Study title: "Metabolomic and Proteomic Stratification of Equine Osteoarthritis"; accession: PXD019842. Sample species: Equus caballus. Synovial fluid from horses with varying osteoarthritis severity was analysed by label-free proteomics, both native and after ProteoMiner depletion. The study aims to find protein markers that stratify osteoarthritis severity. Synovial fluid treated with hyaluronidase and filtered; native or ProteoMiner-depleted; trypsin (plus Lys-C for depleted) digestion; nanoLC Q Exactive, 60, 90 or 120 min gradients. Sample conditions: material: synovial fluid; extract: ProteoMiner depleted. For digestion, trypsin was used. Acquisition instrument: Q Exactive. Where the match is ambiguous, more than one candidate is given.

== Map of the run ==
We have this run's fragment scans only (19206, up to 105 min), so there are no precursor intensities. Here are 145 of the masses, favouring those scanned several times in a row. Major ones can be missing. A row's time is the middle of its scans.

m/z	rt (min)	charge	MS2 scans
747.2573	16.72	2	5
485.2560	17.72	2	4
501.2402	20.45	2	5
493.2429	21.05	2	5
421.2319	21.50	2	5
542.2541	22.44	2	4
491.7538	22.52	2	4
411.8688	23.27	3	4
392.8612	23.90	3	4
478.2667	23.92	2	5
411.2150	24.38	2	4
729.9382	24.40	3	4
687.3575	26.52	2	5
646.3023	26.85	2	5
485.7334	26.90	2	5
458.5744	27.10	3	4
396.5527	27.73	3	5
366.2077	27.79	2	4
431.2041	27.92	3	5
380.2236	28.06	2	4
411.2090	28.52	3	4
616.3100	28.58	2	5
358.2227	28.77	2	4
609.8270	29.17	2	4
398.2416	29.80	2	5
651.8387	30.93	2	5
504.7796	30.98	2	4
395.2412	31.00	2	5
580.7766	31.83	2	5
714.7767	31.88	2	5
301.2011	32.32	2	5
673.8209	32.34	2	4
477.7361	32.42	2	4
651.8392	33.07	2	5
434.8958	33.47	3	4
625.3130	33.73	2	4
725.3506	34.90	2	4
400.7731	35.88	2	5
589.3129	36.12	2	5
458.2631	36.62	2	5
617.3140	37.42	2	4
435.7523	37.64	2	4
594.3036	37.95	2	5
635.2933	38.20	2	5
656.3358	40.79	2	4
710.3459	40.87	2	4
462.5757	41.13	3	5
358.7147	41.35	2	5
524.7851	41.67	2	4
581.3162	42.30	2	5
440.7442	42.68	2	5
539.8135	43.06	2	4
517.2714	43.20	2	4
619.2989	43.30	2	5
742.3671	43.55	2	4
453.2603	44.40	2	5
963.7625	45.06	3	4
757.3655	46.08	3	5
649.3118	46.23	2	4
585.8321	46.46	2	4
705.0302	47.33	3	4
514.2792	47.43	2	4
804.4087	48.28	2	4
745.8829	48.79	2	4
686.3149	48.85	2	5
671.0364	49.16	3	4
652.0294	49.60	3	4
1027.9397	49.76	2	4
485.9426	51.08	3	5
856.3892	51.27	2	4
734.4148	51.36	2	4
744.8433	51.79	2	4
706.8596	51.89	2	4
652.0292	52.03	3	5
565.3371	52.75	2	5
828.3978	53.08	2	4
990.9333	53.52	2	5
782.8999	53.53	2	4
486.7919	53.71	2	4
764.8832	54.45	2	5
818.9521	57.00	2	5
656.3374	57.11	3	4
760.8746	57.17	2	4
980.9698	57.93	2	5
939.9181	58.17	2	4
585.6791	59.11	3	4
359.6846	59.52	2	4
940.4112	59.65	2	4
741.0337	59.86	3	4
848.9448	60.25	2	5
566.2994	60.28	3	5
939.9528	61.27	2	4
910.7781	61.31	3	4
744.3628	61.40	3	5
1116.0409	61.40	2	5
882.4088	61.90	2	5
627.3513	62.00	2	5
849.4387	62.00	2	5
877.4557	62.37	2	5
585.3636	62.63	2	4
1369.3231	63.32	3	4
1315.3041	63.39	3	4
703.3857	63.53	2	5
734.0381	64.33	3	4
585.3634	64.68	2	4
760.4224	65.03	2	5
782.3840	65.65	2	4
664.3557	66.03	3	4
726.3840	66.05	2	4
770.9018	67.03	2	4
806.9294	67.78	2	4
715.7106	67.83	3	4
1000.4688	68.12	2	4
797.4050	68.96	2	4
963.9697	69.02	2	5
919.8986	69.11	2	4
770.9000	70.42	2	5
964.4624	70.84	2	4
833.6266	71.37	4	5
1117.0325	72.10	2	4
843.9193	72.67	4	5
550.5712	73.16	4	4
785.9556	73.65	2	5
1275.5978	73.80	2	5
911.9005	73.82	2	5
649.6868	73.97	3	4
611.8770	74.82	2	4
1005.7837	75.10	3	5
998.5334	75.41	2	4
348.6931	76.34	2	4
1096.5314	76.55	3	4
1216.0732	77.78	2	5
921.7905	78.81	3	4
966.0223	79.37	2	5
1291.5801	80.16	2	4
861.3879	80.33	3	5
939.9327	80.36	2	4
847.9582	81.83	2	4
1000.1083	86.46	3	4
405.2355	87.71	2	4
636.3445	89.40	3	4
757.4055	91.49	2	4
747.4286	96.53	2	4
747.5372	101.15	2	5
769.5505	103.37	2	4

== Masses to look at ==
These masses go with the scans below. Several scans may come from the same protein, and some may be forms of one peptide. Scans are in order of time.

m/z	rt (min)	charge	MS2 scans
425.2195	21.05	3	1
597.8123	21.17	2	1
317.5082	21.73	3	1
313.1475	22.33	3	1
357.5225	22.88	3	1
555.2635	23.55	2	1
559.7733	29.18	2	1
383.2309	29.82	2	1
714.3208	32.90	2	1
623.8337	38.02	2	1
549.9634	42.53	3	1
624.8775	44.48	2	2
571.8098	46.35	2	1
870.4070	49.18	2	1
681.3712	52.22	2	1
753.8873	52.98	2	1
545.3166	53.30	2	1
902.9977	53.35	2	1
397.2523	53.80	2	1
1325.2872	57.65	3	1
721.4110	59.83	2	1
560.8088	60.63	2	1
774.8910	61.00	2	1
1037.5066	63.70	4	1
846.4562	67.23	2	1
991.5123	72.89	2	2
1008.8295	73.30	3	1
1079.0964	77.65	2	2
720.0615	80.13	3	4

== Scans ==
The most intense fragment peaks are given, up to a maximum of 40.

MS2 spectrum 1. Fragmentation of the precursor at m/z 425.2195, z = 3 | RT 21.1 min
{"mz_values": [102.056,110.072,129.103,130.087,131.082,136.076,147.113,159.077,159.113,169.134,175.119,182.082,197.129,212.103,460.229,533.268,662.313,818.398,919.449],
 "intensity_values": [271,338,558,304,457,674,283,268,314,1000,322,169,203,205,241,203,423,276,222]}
Likeliest peptide: PVSATGVEDRDK 99%
Protein: Bifunctional glutamate/proline--tRNA ligase (EPRS1, A0A3Q2LSB2)
Peak assignments: 102.056 = E immonium | 129.103 = y1-H2O | 130.087 = y1-NH3 | 131.082 = SA-CO internal | 147.113 = y1 | 159.077 = SA internal | 169.134 = a2 | 197.129 = b2 | 460.229 = y8^2 | 533.268 = y4 | 662.313 = y5 | 818.398 = y7 | 919.449 = y8

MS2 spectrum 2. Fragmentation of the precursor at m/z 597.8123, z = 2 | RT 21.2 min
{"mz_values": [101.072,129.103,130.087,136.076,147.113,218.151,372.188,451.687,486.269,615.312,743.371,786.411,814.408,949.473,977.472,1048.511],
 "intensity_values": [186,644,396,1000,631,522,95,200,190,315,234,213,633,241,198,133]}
Likeliest peptide: RTEVEQAYAK 99%
Protein: Thyroid hormone receptor interactor 10 (TRIP10, A0A3Q2HU88)
Peak assignments: 101.072 = Q immonium | 129.103 = y1-H2O | 130.087 = y1-NH3 | 136.076 = Y immonium | 147.113 = y1 | 218.151 = y2 | 372.188 = b6^2 | 486.269 = b4 | 615.312 = b5 | 743.371 = b6 | 786.411 = a7 | 814.408 = b7 | 949.473 = a8 | 977.472 = b8 | 1048.511 = b9

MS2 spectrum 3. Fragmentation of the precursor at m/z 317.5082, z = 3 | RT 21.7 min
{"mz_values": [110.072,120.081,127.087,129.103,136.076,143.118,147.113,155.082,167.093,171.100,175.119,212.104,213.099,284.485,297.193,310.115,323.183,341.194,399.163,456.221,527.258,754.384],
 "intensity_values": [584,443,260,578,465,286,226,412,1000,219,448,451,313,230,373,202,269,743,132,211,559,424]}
Likeliest peptide: VPGGLADH(+57.02)K 90%
Protein: Decorin (DCN, O46542)
Peak assignments: 110.072 = H immonium | 129.103 = y1-H2O | 147.113 = y1 | 171.100 = y2^2 | 212.104 = PGG internal | 284.485 = y8^3 | 323.183 = y2-H2O | 341.194 = y2 | 456.221 = y3 | 527.258 = y4 | 754.384 = y7

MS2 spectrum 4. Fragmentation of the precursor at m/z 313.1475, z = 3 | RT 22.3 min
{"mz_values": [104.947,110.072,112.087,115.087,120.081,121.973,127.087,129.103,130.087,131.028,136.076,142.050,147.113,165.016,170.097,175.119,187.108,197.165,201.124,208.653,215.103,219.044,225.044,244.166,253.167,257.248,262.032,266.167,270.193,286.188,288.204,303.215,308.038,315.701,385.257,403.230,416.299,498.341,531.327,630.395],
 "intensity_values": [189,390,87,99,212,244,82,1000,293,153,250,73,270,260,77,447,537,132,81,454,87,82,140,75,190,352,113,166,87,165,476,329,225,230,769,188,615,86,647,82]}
Likeliest peptide: DMC(+57.02)DLKR 95%
Protein: Adhesion G-protein coupled receptor G1 (ADGRG1, A0A9L0T474)
Peak assignments: 112.087 = R-NH3 immonium | 175.119 = y1 | 208.653 = y3^2 | 266.167 = y4^2 | 286.188 = y2-NH3 | 303.215 = y2 | 416.299 = y3 | 531.327 = y4

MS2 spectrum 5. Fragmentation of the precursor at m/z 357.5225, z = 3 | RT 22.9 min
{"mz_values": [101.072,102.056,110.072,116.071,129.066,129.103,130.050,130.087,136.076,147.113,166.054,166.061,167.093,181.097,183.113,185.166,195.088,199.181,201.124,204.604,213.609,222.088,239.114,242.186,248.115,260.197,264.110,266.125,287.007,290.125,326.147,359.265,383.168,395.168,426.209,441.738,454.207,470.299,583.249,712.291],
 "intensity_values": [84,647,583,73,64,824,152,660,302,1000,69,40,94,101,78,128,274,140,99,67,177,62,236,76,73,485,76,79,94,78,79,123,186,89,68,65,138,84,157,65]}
Likeliest peptide: STHGAEEVLK 99%
Protein: Plectin (PLEC, A0A9L0RSR0)
Peak assignments: 101.072 = GA-CO internal | 102.056 = E immonium | 110.072 = H immonium | 129.066 = GA internal | 129.103 = y1-H2O | 130.087 = y1-NH3 | 147.113 = y1 | 167.093 = HG-CO internal | 195.088 = HG internal | 239.114 = TH internal | 242.186 = y2-H2O | 260.197 = y2 | 266.125 = HGA internal | 326.147 = b3 | 359.265 = y3 | 383.168 = b4 | 395.168 = HGAE internal | 426.209 = a5 | 441.738 = y8^2 | 454.207 = b5 | 470.299 = y4-H2O | 583.249 = b6 | 712.291 = b7

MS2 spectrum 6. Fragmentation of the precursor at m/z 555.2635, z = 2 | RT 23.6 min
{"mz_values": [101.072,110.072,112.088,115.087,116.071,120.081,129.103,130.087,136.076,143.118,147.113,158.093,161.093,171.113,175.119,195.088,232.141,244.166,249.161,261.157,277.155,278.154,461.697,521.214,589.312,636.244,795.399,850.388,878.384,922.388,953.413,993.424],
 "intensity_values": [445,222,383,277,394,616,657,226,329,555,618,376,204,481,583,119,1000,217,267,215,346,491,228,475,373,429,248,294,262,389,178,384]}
Likeliest peptide: VAFRDC(+57.02)EGR 90%
Protein: Fascin (FSCN1, A0A3Q2LLZ6)
Peak assignments: 112.088 = R-NH3 immonium | 120.081 = F immonium | 143.118 = a2 | 158.093 = y1-NH3 | 171.113 = b2 | 175.119 = y1 | 232.141 = y2 | 461.697 = y7-NH3^2 | 521.214 = y4 | 589.312 = b5 | 636.244 = y5 | 850.388 = a7 | 878.384 = b7 | 922.388 = y7-NH3 | 993.424 = y8-NH3

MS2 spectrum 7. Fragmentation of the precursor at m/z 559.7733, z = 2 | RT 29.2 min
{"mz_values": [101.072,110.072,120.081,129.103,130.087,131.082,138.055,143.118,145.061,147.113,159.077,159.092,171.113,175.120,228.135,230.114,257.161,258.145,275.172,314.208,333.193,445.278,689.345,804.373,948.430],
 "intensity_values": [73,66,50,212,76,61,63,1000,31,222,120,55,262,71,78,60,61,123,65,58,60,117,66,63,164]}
Likeliest peptide: GLGSDEDGLQK 99%
Protein: E3 ubiquitin-protein ligase TRIM47 (TRIM47, F6YJP4)
Peak assignments: 101.072 = Q immonium | 129.103 = y1-H2O | 130.087 = y1-NH3 | 143.118 = a2 | 145.061 = GS internal | 147.113 = y1 | 171.113 = b2 | 228.135 = b3 | 257.161 = y2-H2O | 258.145 = y2-NH3 | 275.172 = y2 | 445.278 = y4 | 689.345 = y6 | 804.373 = y7 | 948.430 = y9

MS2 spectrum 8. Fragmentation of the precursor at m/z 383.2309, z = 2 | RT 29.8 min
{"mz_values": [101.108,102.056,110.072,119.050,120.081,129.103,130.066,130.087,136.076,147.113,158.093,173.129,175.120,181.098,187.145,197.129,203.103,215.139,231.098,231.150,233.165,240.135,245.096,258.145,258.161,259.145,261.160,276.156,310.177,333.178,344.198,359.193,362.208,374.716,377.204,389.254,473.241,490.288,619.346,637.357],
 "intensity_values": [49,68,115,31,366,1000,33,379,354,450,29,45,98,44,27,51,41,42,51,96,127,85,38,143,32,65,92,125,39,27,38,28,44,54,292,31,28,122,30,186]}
Likeliest peptide: KFLTLGS 95%
Protein: Protein 4.1 (EPB41L2, A0A3Q2LMX0)
Peak assignments: 101.108 = a1 | 120.081 = F immonium | 258.145 = y3-H2O | 258.161 = b2-H2O | 259.145 = b2-NH3 | 276.156 = y3 | 344.198 = FLT-H2O internal | 359.193 = y4-H2O | 362.208 = FLT internal | 374.716 = precursor-NH3^2 | 377.204 = y4 | 389.254 = b3 | 490.288 = y5 | 619.346 = y6-H2O | 637.357 = y6

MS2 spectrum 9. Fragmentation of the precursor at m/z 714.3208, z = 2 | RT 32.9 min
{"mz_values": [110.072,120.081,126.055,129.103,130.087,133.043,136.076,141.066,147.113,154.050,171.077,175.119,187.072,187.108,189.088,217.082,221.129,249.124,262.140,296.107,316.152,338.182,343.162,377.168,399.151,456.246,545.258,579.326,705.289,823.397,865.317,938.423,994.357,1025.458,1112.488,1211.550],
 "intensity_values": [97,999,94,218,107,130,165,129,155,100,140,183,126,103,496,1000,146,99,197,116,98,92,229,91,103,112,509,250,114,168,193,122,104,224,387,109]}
Likeliest peptide: SEVSSDEDIQYR 99%
Protein: Trifunctional enzyme subunit alpha, mitochondrial (HADHA, F6TVY8)
Peak assignments: 136.076 = Y immonium | 175.119 = y1 | 187.108 = VS internal | 189.088 = a2 | 217.082 = b2 | 316.152 = b3 | 338.182 = y2 | 579.326 = y4 | 823.397 = y6 | 938.423 = y7 | 1025.458 = y8 | 1112.488 = y9 | 1211.550 = y10
Probable co-eluting peptide: ADFTEC(+57.02)C(+57.02)PADDK [z=2] - 147.113 = y1 | 187.072 = b2 | 262.140 = y2 | 377.168 = y3 | 545.258 = y5 | 705.289 = y6 | 865.317 = y7 | 994.357 = y8

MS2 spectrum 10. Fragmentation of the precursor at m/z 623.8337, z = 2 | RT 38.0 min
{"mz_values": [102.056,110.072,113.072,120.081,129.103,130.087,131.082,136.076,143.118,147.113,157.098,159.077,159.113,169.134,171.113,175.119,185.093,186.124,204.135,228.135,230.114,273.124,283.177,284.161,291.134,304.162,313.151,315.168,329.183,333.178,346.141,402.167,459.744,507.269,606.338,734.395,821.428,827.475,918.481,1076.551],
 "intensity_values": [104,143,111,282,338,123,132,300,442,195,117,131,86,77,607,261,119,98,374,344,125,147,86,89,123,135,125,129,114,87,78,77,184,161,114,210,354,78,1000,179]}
Likeliest peptide: VAGTPSGAVFGQR 99%
Protein: Rho GTPase activating protein 25 (ARHGAP25, A0A3Q2HWA8)
Peak assignments: 120.081 = F immonium | 131.082 = GT-CO internal | 143.118 = a2 | 157.098 = PS-CO internal | 159.077 = GT internal | 171.113 = b2 | 175.119 = y1 | 185.093 = PS internal | 228.135 = b3 | 230.114 = AGT internal | 313.151 = PSGA internal | 315.168 = SGAV internal | 329.183 = b4 | 459.744 = y9^2 | 507.269 = y4 | 606.338 = y5 | 734.395 = y7 | 821.428 = y8 | 918.481 = y9 | 1076.551 = y11

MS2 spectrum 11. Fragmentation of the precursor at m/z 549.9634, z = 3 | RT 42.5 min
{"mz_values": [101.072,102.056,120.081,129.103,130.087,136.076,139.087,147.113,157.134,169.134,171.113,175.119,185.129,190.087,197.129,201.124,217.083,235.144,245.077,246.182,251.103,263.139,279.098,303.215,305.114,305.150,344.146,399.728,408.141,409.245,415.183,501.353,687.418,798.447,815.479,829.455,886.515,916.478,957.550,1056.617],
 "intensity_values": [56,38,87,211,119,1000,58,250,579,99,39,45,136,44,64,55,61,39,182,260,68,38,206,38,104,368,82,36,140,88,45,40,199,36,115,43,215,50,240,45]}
Likeliest peptide: ALYDEVAAQGEVVRK 99%
Protein: Bifunctional glutamate/proline--tRNA ligase (EPRS1, A0A3Q2LSB2)
Peak assignments: 101.072 = Q immonium | 102.056 = E immonium | 129.103 = y1-H2O | 130.087 = y1-NH3 | 136.076 = Y immonium | 147.113 = y1 | 157.134 = a2 | 171.113 = VA internal | 185.129 = b2 | 217.083 = DE-CO internal | 245.077 = DE internal | 251.103 = YD-CO internal | 279.098 = YD internal | 303.215 = y2 | 344.146 = DEV internal | 399.728 = y7-NH3^2 | 408.141 = YDE internal | 415.183 = DEVA internal | 501.353 = y4 | 687.418 = y6 | 798.447 = y7-NH3 | 815.479 = y7 | 886.515 = y8 | 957.550 = y9 | 1056.617 = y10

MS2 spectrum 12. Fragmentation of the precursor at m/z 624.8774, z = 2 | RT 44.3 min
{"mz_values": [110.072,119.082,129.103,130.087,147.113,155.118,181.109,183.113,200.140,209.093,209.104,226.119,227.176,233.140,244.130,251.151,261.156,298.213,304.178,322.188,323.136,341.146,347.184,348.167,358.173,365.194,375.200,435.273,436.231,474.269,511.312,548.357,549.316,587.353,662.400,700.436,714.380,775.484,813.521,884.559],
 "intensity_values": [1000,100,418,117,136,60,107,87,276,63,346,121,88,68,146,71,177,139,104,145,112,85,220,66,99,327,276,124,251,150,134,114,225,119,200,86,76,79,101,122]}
Likeliest peptide: NLHALILVNNK 99%
Protein: Decorin (DCN, O46542)
Peak assignments: 110.072 = H immonium | 129.103 = y1-H2O | 130.087 = y1-NH3 | 147.113 = y1 | 181.109 = HA-CO internal | 200.140 = a2 | 209.104 = HA internal | 227.176 = LI internal | 244.130 = y2-NH3 | 251.151 = LH internal | 261.156 = y2 | 298.213 = ALI internal | 322.188 = LHA internal | 347.184 = b3-H2O | 348.167 = b3-NH3 | 358.173 = y3-NH3 | 365.194 = b3 | 375.200 = y3 | 435.273 = LHAL internal | 436.231 = b4 | 474.269 = y4 | 511.312 = y9^2 | 549.316 = b5 | 587.353 = y5 | 662.400 = b6 | 700.436 = y6 | 775.484 = b7 | 813.521 = y7 | 884.559 = y8

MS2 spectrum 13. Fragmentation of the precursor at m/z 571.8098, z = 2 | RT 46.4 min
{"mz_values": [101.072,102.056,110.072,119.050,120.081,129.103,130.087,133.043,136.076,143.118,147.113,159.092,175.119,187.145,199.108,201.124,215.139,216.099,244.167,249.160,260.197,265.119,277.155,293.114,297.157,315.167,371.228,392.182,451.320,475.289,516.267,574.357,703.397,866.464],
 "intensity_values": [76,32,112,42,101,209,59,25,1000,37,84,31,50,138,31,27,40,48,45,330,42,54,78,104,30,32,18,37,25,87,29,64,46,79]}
Likeliest peptide: YLYEVSQLK 99%
Protein: Cytosolic non-specific dipeptidase (CNDP2, F7B5P1)
Peak assignments: 101.072 = Q immonium | 102.056 = E immonium | 129.103 = y1-H2O | 130.087 = y1-NH3 | 136.076 = Y immonium | 147.113 = y1 | 216.099 = SQ internal | 249.160 = a2 | 260.197 = y2 | 265.119 = YE-CO internal | 277.155 = b2 | 293.114 = YE internal | 297.157 = VSQ-H2O internal | 315.167 = VSQ internal | 371.228 = y3-NH3 | 392.182 = YEV internal | 475.289 = y4 | 574.357 = y5 | 703.397 = y6 | 866.464 = y7

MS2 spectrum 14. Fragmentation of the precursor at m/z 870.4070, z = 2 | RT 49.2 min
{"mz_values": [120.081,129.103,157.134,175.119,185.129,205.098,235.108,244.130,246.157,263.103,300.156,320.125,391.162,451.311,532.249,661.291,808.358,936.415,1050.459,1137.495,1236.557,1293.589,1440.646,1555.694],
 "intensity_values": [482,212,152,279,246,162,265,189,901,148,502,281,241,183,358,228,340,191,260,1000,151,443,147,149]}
Likeliest peptide: IADFGVSNQFEGNDAR 99%
Protein: calcium/calmodulin-dependent protein kinase (CAMKK1, A0A9L0R5V0)
Peak assignments: 120.081 = F immonium | 157.134 = a2 | 175.119 = y1 | 185.129 = b2 | 205.098 = FG internal | 235.108 = DF-CO internal | 244.130 = GVS internal | 246.157 = y2 | 263.103 = DF internal | 300.156 = b3 | 320.125 = DFG internal | 391.162 = ADFG internal | 532.249 = y5 | 661.291 = y6 | 808.358 = y7 | 936.415 = y8 | 1050.459 = y9 | 1137.495 = y10 | 1236.557 = y11 | 1293.589 = y12 | 1440.646 = y13 | 1555.694 = y14

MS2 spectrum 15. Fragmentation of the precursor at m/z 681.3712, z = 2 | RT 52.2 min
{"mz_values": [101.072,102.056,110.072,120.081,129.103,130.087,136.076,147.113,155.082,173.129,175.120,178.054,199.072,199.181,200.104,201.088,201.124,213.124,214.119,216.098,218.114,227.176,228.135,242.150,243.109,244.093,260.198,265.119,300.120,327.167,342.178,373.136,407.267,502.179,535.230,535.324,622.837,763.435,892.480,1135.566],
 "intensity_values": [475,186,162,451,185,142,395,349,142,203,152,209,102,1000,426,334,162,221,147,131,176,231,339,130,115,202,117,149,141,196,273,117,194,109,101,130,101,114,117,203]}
Likeliest peptide: IINEEEVQFLK 99%
Protein: Alanine--tRNA ligase (AARS1, F6XX28)
Peak assignments: 101.072 = Q immonium | 102.056 = E immonium | 120.081 = F immonium | 129.103 = y1-H2O | 130.087 = y1-NH3 | 147.113 = y1 | 199.181 = a2 | 227.176 = b2 | 260.198 = y2 | 373.136 = NEE internal | 407.267 = y3 | 502.179 = NEEE internal | 535.324 = y4 | 763.435 = y6 | 892.480 = y7 | 1135.566 = y9

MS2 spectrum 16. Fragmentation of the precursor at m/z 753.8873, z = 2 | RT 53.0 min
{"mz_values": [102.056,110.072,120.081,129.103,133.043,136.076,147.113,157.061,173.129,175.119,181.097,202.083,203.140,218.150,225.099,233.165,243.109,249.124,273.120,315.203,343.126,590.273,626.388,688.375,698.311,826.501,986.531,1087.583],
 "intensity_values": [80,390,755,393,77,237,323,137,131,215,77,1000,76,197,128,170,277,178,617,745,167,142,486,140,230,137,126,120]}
Likeliest peptide: SNAFTC(+57.02)SLPTLPAK 99%
Protein: Neutrophil cytosol factor 4 (NCF4, A0A3Q2HP23)
Peak assignments: 120.081 = F immonium | 129.103 = y1-H2O | 133.043 = C(cam) immonium | 147.113 = y1 | 202.083 = b2 | 218.150 = y2 | 249.124 = FT internal | 273.120 = b3 | 315.203 = y3 | 626.388 = y6 | 826.501 = y8 | 986.531 = y9 | 1087.583 = y10

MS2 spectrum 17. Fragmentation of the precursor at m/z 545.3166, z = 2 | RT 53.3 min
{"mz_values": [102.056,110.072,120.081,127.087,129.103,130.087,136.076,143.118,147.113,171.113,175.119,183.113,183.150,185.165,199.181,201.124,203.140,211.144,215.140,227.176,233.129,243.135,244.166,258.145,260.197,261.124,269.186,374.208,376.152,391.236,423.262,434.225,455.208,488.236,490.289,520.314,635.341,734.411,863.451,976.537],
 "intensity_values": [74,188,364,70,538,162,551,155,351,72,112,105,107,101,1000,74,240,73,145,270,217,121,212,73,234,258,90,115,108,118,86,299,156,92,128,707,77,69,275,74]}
Likeliest peptide: LLEVDPYLK 99%
Protein: 1,4-alpha-glucan-branching enzyme (GBE1, Q6EAS5)
Peak assignments: 102.056 = E immonium | 129.103 = y1-H2O | 130.087 = y1-NH3 | 136.076 = Y immonium | 147.113 = y1 | 199.181 = a2 | 215.140 = LE-CO internal | 227.176 = b2 | 233.129 = PY-CO internal | 243.135 = LE internal | 260.197 = y2 | 261.124 = PY internal | 374.208 = PYL internal | 376.152 = DPY internal | 423.262 = y3 | 520.314 = y4 | 635.341 = y5 | 734.411 = y6 | 863.451 = y7 | 976.537 = y8

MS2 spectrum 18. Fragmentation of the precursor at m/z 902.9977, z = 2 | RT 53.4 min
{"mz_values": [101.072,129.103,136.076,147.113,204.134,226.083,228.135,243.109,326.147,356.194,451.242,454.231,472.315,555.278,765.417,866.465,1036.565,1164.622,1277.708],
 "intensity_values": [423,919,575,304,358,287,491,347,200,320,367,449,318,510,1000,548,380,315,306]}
Likeliest peptide: LNQTALQAVTPITSYGK 99%
Protein: DCC-interacting protein 13-beta (APPL2, A0A9L0S5X1)
Peak assignments: 101.072 = Q immonium | 129.103 = y1-H2O | 136.076 = Y immonium | 147.113 = y1 | 204.134 = y2 | 228.135 = b2 | 243.109 = NQ internal | 356.194 = b3 | 454.231 = y4 | 555.278 = y5 | 765.417 = y7 | 866.465 = y8 | 1036.565 = y10 | 1164.622 = y11 | 1277.708 = y12

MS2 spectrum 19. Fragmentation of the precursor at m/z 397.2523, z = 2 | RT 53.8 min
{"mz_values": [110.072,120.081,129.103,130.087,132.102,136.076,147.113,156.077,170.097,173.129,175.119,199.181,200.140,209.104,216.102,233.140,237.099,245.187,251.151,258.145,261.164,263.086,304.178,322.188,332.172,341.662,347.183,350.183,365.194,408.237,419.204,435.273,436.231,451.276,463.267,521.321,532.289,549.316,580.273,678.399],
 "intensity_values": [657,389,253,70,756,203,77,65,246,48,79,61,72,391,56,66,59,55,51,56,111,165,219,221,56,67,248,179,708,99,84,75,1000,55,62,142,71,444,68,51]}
Compared with scan 12, the neutral mass is about 455.25 Da lighter. Recurring here: that scan's b3, b4 and b5. Shifted by that mass: that scan's y5 to 132.102 (y1 here), y6 to 245.187 (y2 here).
Likeliest peptide: NLHALIL 90%
Protein: Decorin (DCN, O46542)
Peak assignments: 110.072 = H immonium | 132.102 = y1 | 200.140 = a2 | 209.104 = HA internal | 245.187 = y2 | 251.151 = LH internal | 322.188 = LHA internal | 347.183 = b3-H2O | 365.194 = b3 | 408.237 = a4 | 419.204 = b4-NH3 | 435.273 = LHAL internal | 436.231 = b4 | 521.321 = a5 | 532.289 = b5-NH3 | 549.316 = b5

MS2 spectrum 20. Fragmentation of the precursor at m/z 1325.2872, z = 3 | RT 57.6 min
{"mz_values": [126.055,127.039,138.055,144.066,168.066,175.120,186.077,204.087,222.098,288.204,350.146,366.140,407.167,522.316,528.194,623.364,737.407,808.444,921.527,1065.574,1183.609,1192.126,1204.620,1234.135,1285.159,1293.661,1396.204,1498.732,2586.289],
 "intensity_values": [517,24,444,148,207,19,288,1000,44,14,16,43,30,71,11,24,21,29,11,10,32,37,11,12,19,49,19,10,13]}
Likeliest peptide: LGLSFNSISAVDNGSLANTPHLR carrying about 1591 Da of N-glycan of unsettled composition 90%
Protein: Decorin (DCN, O46542)
Peak assignments: 138.055 = HexNAc fragment oxonium | 144.066 = HexNAc fragment oxonium | 168.066 = HexNAc-2H2O oxonium | 175.120 = y1 | 186.077 = HexNAc-H2O oxonium | 204.087 = HexNAc oxonium | 288.204 = y2 | 366.140 = HexHexNAc oxonium | 522.316 = y4 | 528.194 = Hex2HexNAc oxonium | 623.364 = y5 | 737.407 = y6 | 808.444 = y7 | 921.527 = y8 | 1065.574 = y10 | 1192.126 = Y0^2 | 1204.620 = b12 | 1293.661 = Y1^2

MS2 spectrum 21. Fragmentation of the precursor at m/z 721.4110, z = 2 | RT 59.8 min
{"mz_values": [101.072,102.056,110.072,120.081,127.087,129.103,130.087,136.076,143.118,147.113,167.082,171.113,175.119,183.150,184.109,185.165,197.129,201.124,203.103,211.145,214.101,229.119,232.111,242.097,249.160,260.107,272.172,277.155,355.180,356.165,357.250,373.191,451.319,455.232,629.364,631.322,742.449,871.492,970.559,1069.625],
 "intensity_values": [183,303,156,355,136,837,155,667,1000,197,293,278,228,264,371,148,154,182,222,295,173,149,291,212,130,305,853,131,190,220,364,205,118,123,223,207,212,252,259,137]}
Likeliest peptide: QMIVVELGTNPLK 99%
Protein: Decorin (DCN, O46542)
Peak assignments: 101.072 = a1 | 102.056 = E immonium | 129.103 = y1-H2O | 130.087 = y1-NH3 | 147.113 = y1 | 232.111 = a2 | 242.097 = b2-H2O | 260.107 = b2 | 355.180 = b3-H2O | 356.165 = b3-NH3 | 357.250 = y3 | 373.191 = b3 | 455.232 = b4-NH3 | 629.364 = y6 | 742.449 = y7 | 871.492 = y8 | 970.559 = y9 | 1069.625 = y10

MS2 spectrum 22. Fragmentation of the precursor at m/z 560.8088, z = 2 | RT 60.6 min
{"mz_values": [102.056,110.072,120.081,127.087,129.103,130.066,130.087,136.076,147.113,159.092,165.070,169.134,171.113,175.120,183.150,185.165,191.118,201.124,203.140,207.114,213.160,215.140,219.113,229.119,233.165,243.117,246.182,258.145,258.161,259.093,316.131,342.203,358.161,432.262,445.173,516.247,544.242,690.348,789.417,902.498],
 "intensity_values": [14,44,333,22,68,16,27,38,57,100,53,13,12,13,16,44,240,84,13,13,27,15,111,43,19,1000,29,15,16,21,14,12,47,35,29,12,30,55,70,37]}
Likeliest peptide: AFIVEEWVK 99%
Protein: Coatomer subunit beta' (COPB2, A0A3Q2HN97)
Peak assignments: 102.056 = E immonium | 120.081 = F immonium | 129.103 = y1-H2O | 130.087 = y1-NH3 | 147.113 = y1 | 159.092 = W immonium | 191.118 = a2 | 219.113 = b2 | 246.182 = y2 | 342.203 = IVE internal | 358.161 = VEE internal | 432.262 = y3 | 445.173 = EEW internal | 544.242 = VEEW internal | 690.348 = y5 | 789.417 = y6 | 902.498 = y7

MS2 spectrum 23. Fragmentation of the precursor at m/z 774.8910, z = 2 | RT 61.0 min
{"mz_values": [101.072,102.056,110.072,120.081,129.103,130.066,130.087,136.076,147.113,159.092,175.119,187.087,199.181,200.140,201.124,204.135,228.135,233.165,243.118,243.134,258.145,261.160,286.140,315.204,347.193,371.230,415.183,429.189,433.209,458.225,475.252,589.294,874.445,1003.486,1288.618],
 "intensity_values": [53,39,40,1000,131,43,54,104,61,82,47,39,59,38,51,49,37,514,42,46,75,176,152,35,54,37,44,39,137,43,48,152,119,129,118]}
Likeliest peptide: FLGDIEVWNQAEK 99%
Protein: threonine--tRNA ligase (TARS1, A0A9L0SZP2)
Peak assignments: 101.072 = Q immonium | 102.056 = E immonium | 120.081 = F immonium | 129.103 = y1-H2O | 130.087 = y1-NH3 | 147.113 = y1 | 159.092 = W immonium | 233.165 = a2 | 243.134 = IE internal | 258.145 = y2-H2O | 261.160 = b2 | 286.140 = LGD internal | 347.193 = y3 | 415.183 = GDIE internal | 429.189 = WNQ internal | 433.209 = b4 | 458.225 = y4-NH3 | 475.252 = y4 | 589.294 = y5 | 874.445 = y7 | 1003.486 = y8 | 1288.618 = y11

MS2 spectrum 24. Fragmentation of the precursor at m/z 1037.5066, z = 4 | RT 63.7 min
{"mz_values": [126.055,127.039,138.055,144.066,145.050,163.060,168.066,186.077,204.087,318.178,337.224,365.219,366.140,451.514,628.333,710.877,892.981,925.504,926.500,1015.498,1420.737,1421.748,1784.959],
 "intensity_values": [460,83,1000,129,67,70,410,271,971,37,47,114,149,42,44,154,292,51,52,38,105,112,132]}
Likeliest peptide: not identified

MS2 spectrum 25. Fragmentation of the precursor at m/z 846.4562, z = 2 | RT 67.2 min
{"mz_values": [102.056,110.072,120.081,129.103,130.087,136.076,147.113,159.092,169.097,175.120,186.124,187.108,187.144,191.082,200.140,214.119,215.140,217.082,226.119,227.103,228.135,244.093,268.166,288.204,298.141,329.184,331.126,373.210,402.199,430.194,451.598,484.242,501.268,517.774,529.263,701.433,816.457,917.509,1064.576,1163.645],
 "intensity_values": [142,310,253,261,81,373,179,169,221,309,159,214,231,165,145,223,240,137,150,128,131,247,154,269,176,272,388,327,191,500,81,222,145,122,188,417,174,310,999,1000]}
Likeliest peptide: VSENVVFTDVNSILR 99%
Protein: Bifunctional glutamate/proline--tRNA ligase (EPRS1, A0A3Q2LSB2)
Peak assignments: 102.056 = E immonium | 120.081 = F immonium | 169.097 = b2-H2O | 175.120 = y1 | 186.124 = NV-CO internal | 187.108 = b2 | 214.119 = NV internal | 217.082 = SE internal | 244.093 = EN internal | 288.204 = y2 | 298.141 = b3-H2O | 331.126 = SEN internal | 402.199 = a4 | 430.194 = b4 | 501.268 = a5 | 529.263 = b5 | 701.433 = y6 | 816.457 = y7 | 917.509 = y8 | 1064.576 = y9 | 1163.645 = y10

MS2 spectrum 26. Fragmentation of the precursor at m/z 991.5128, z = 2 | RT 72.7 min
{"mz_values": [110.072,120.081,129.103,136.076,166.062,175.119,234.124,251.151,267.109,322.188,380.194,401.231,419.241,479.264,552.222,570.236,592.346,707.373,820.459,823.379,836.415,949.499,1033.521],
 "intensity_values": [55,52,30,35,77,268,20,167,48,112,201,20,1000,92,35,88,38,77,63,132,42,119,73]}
Likeliest peptide: IHEVLDLEPLGPVC(+47.98)PFR 90%
Protein: Decorin (DCN, O46542)
Peak assignments: 110.072 = H immonium | 120.081 = F immonium | 175.119 = y1 | 251.151 = b2 | 267.109 = HE internal | 322.188 = y2 | 380.194 = b3 | 401.231 = y3-H2O | 419.241 = y3 | 479.264 = b4 | 552.222 = y4-H2O | 570.236 = y4 | 592.346 = b5 | 707.373 = b6 | 820.459 = b7 | 823.379 = y7 | 949.499 = b8 | 1033.521 = y9

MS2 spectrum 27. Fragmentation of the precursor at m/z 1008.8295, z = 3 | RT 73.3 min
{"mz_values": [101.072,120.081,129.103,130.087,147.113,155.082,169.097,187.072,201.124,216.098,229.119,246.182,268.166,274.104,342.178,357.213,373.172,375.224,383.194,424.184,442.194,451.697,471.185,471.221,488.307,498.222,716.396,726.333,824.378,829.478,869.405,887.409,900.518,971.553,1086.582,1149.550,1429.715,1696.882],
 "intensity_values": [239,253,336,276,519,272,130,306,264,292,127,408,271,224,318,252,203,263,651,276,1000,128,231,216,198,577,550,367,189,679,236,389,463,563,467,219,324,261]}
Likeliest peptide: LSQSGEVGEPAGTDPGLDDLDAALNNLEVK 90%
Protein: FERM domain containing kindlin 3 (FERMT3, A0A5F5PTW4)
Peak assignments: 101.072 = Q immonium | 129.103 = y1-H2O | 130.087 = y1-NH3 | 147.113 = y1 | 155.082 = PG internal | 169.097 = PA internal | 187.072 = GE internal | 201.124 = b2 | 216.098 = SQ internal | 229.119 = EV internal | 246.182 = y2 | 268.166 = PGL internal | 274.104 = SGE internal | 342.178 = LNN internal | 357.213 = y3-H2O | 373.172 = SGEV internal | 375.224 = y3 | 383.194 = VGEP internal | 442.194 = PAGTD internal | 471.221 = NNLE internal | 488.307 = y4 | 498.222 = PGLDD internal | 716.396 = y6 | 829.478 = y7 | 869.405 = b9-H2O | 887.409 = b9 | 900.518 = y8 | 971.553 = y9 | 1086.582 = y10 | 1429.715 = y13 | 1696.882 = y16

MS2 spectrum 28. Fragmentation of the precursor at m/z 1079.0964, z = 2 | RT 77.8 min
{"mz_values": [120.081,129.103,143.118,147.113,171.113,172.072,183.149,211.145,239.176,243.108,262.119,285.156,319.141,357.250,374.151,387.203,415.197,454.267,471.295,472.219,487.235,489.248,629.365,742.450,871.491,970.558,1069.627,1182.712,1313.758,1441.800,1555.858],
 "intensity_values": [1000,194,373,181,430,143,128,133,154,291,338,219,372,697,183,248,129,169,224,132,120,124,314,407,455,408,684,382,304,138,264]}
Compared with scan 21, this peptide measures about 715.37 Da heavier. Shared peaks include that scan's y1, y3, y6, y7, y8, y9 and y10.
Likeliest peptide: AVFNGLNQMIVVELGTNPLK 99%
Protein: Decorin (DCN, O46542)
Peak assignments: 120.081 = F immonium | 129.103 = y1-H2O | 143.118 = a2 | 147.113 = y1 | 171.113 = b2 | 172.072 = NG internal | 183.149 = PL-CO internal | 211.145 = PL internal | 243.108 = NQ internal | 262.119 = FN internal | 285.156 = NGL internal | 319.141 = FNG internal | 357.250 = y3 | 374.151 = NQM internal | 415.197 = b4-NH3 | 454.267 = y4-NH3 | 471.295 = y4 | 472.219 = b5-NH3 | 487.235 = LNQM internal | 489.248 = b5 | 629.365 = y6 | 742.450 = y7 | 871.491 = y8 | 970.558 = y9 | 1069.627 = y10 | 1182.712 = y11 | 1313.758 = y12 | 1441.800 = y13 | 1555.858 = y14

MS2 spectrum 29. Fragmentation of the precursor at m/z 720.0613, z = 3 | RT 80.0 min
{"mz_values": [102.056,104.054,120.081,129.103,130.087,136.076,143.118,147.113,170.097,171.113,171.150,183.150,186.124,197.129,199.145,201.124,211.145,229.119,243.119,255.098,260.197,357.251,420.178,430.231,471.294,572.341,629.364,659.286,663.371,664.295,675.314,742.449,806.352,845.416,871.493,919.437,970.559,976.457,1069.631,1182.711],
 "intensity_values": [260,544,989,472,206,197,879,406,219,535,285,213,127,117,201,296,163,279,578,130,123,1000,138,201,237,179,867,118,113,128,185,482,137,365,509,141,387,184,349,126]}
Compared with scan 28, the neutral mass is about 0.98 Da heavier. Recurring here: scan 28's y3, y4, y6, y7, y8, y9, y10 and y11.
Likeliest peptide: AVFN(+0.98)GLNQMIVVELGTNPLK 75%; AVFNGLN(+0.98)QMIVVELGTNPLK 10%; AVFNGLNQ(+0.98)MIVVELGTNPLK 5%
These differ only in where the modification sits.
Protein: Decorin (DCN, O46542)
Peak assignments (first sequence): 102.056 = E immonium | 104.054 = M immonium | 120.081 = F immonium | 129.103 = y1-H2O | 130.087 = y1-NH3 | 143.118 = a2 | 147.113 = y1 | 171.113 = b2 | 171.150 = VV-CO internal | 183.150 = PL-CO internal | 199.145 = VV internal | 201.124 = VE-CO internal | 211.145 = PL internal | 229.119 = VE internal | 260.197 = y2 | 357.251 = y3 | 471.294 = y4 | 572.341 = y5 | 629.364 = y6 | 742.449 = y7 | 845.416 = b8 | 871.493 = y8 | 970.559 = y9 | 976.457 = b9 | 1069.631 = y10 | 1182.711 = y11

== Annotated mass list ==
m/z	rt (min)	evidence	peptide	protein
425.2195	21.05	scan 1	PVSATGVEDRDK	EPRS1
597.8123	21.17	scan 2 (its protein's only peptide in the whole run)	RTEVEQAYAK	TRIP10 (rests on one peptide)
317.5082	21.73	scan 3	VPGGLADH(+57.02)K	DCN
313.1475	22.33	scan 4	DMC(+57.02)DLKR	ADGRG1
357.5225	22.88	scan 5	STHGAEEVLK	PLEC
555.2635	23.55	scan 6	VAFRDC(+57.02)EGR	FSCN1
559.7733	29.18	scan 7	GLGSDEDGLQK	TRIM47
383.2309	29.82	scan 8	KFLTLGS	EPB41L2
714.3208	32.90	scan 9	SEVSSDEDIQYR	HADHA
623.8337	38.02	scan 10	VAGTPSGAVFGQR	ARHGAP25
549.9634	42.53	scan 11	ALYDEVAAQGEVVRK	EPRS1
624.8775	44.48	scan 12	NLHALILVNNK	DCN
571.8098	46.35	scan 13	YLYEVSQLK	CNDP2
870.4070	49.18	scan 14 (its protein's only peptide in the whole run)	IADFGVSNQFEGNDAR	CAMKK1 (rests on one peptide)
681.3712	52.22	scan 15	IINEEEVQFLK	AARS1
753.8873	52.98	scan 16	SNAFTC(+57.02)SLPTLPAK	NCF4
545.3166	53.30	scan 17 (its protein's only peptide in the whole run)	LLEVDPYLK	GBE1 (rests on one peptide)
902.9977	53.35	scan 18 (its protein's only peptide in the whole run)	LNQTALQAVTPITSYGK	APPL2 (rests on one peptide)
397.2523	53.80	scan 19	NLHALIL	DCN
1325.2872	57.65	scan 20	LGLSFNSISAVDNGSLANTPHLR, glycosylated (about 1591 Da of glycan, composition uncertain)	DCN
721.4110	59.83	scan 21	QMIVVELGTNPLK	DCN
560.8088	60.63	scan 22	AFIVEEWVK	COPB2
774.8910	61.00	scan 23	FLGDIEVWNQAEK	TARS1
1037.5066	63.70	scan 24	unassigned	-
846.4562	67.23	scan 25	VSENVVFTDVNSILR	EPRS1
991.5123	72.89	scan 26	IHEVLDLEPLGPVC(+47.98)PFR	DCN
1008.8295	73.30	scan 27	LSQSGEVGEPAGTDPGLDDLDAALNNLEVK	FERMT3
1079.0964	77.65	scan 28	AVFNGLNQMIVVELGTNPLK	DCN
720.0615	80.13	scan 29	AVFN(+0.98)GLNQMIVVELGTNPLK (site uncertain)	DCN

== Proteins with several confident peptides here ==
- Scans 1, 11 and 25: 3 peptides of Bifunctional glutamate/proline--tRNA ligase (EPRS1, A0A3Q2LSB2). These scans cover residues 42-56, 832-846 and 959-970 of its 1519 residues.
- Scans 3, 12, 19, 20, 21, 26, 28 and 29: 7 peptides of Decorin (DCN, O46542). These scans cover residues 42-58, 107-117, 169-188, 251-273 and 285-293 of its 360 residues.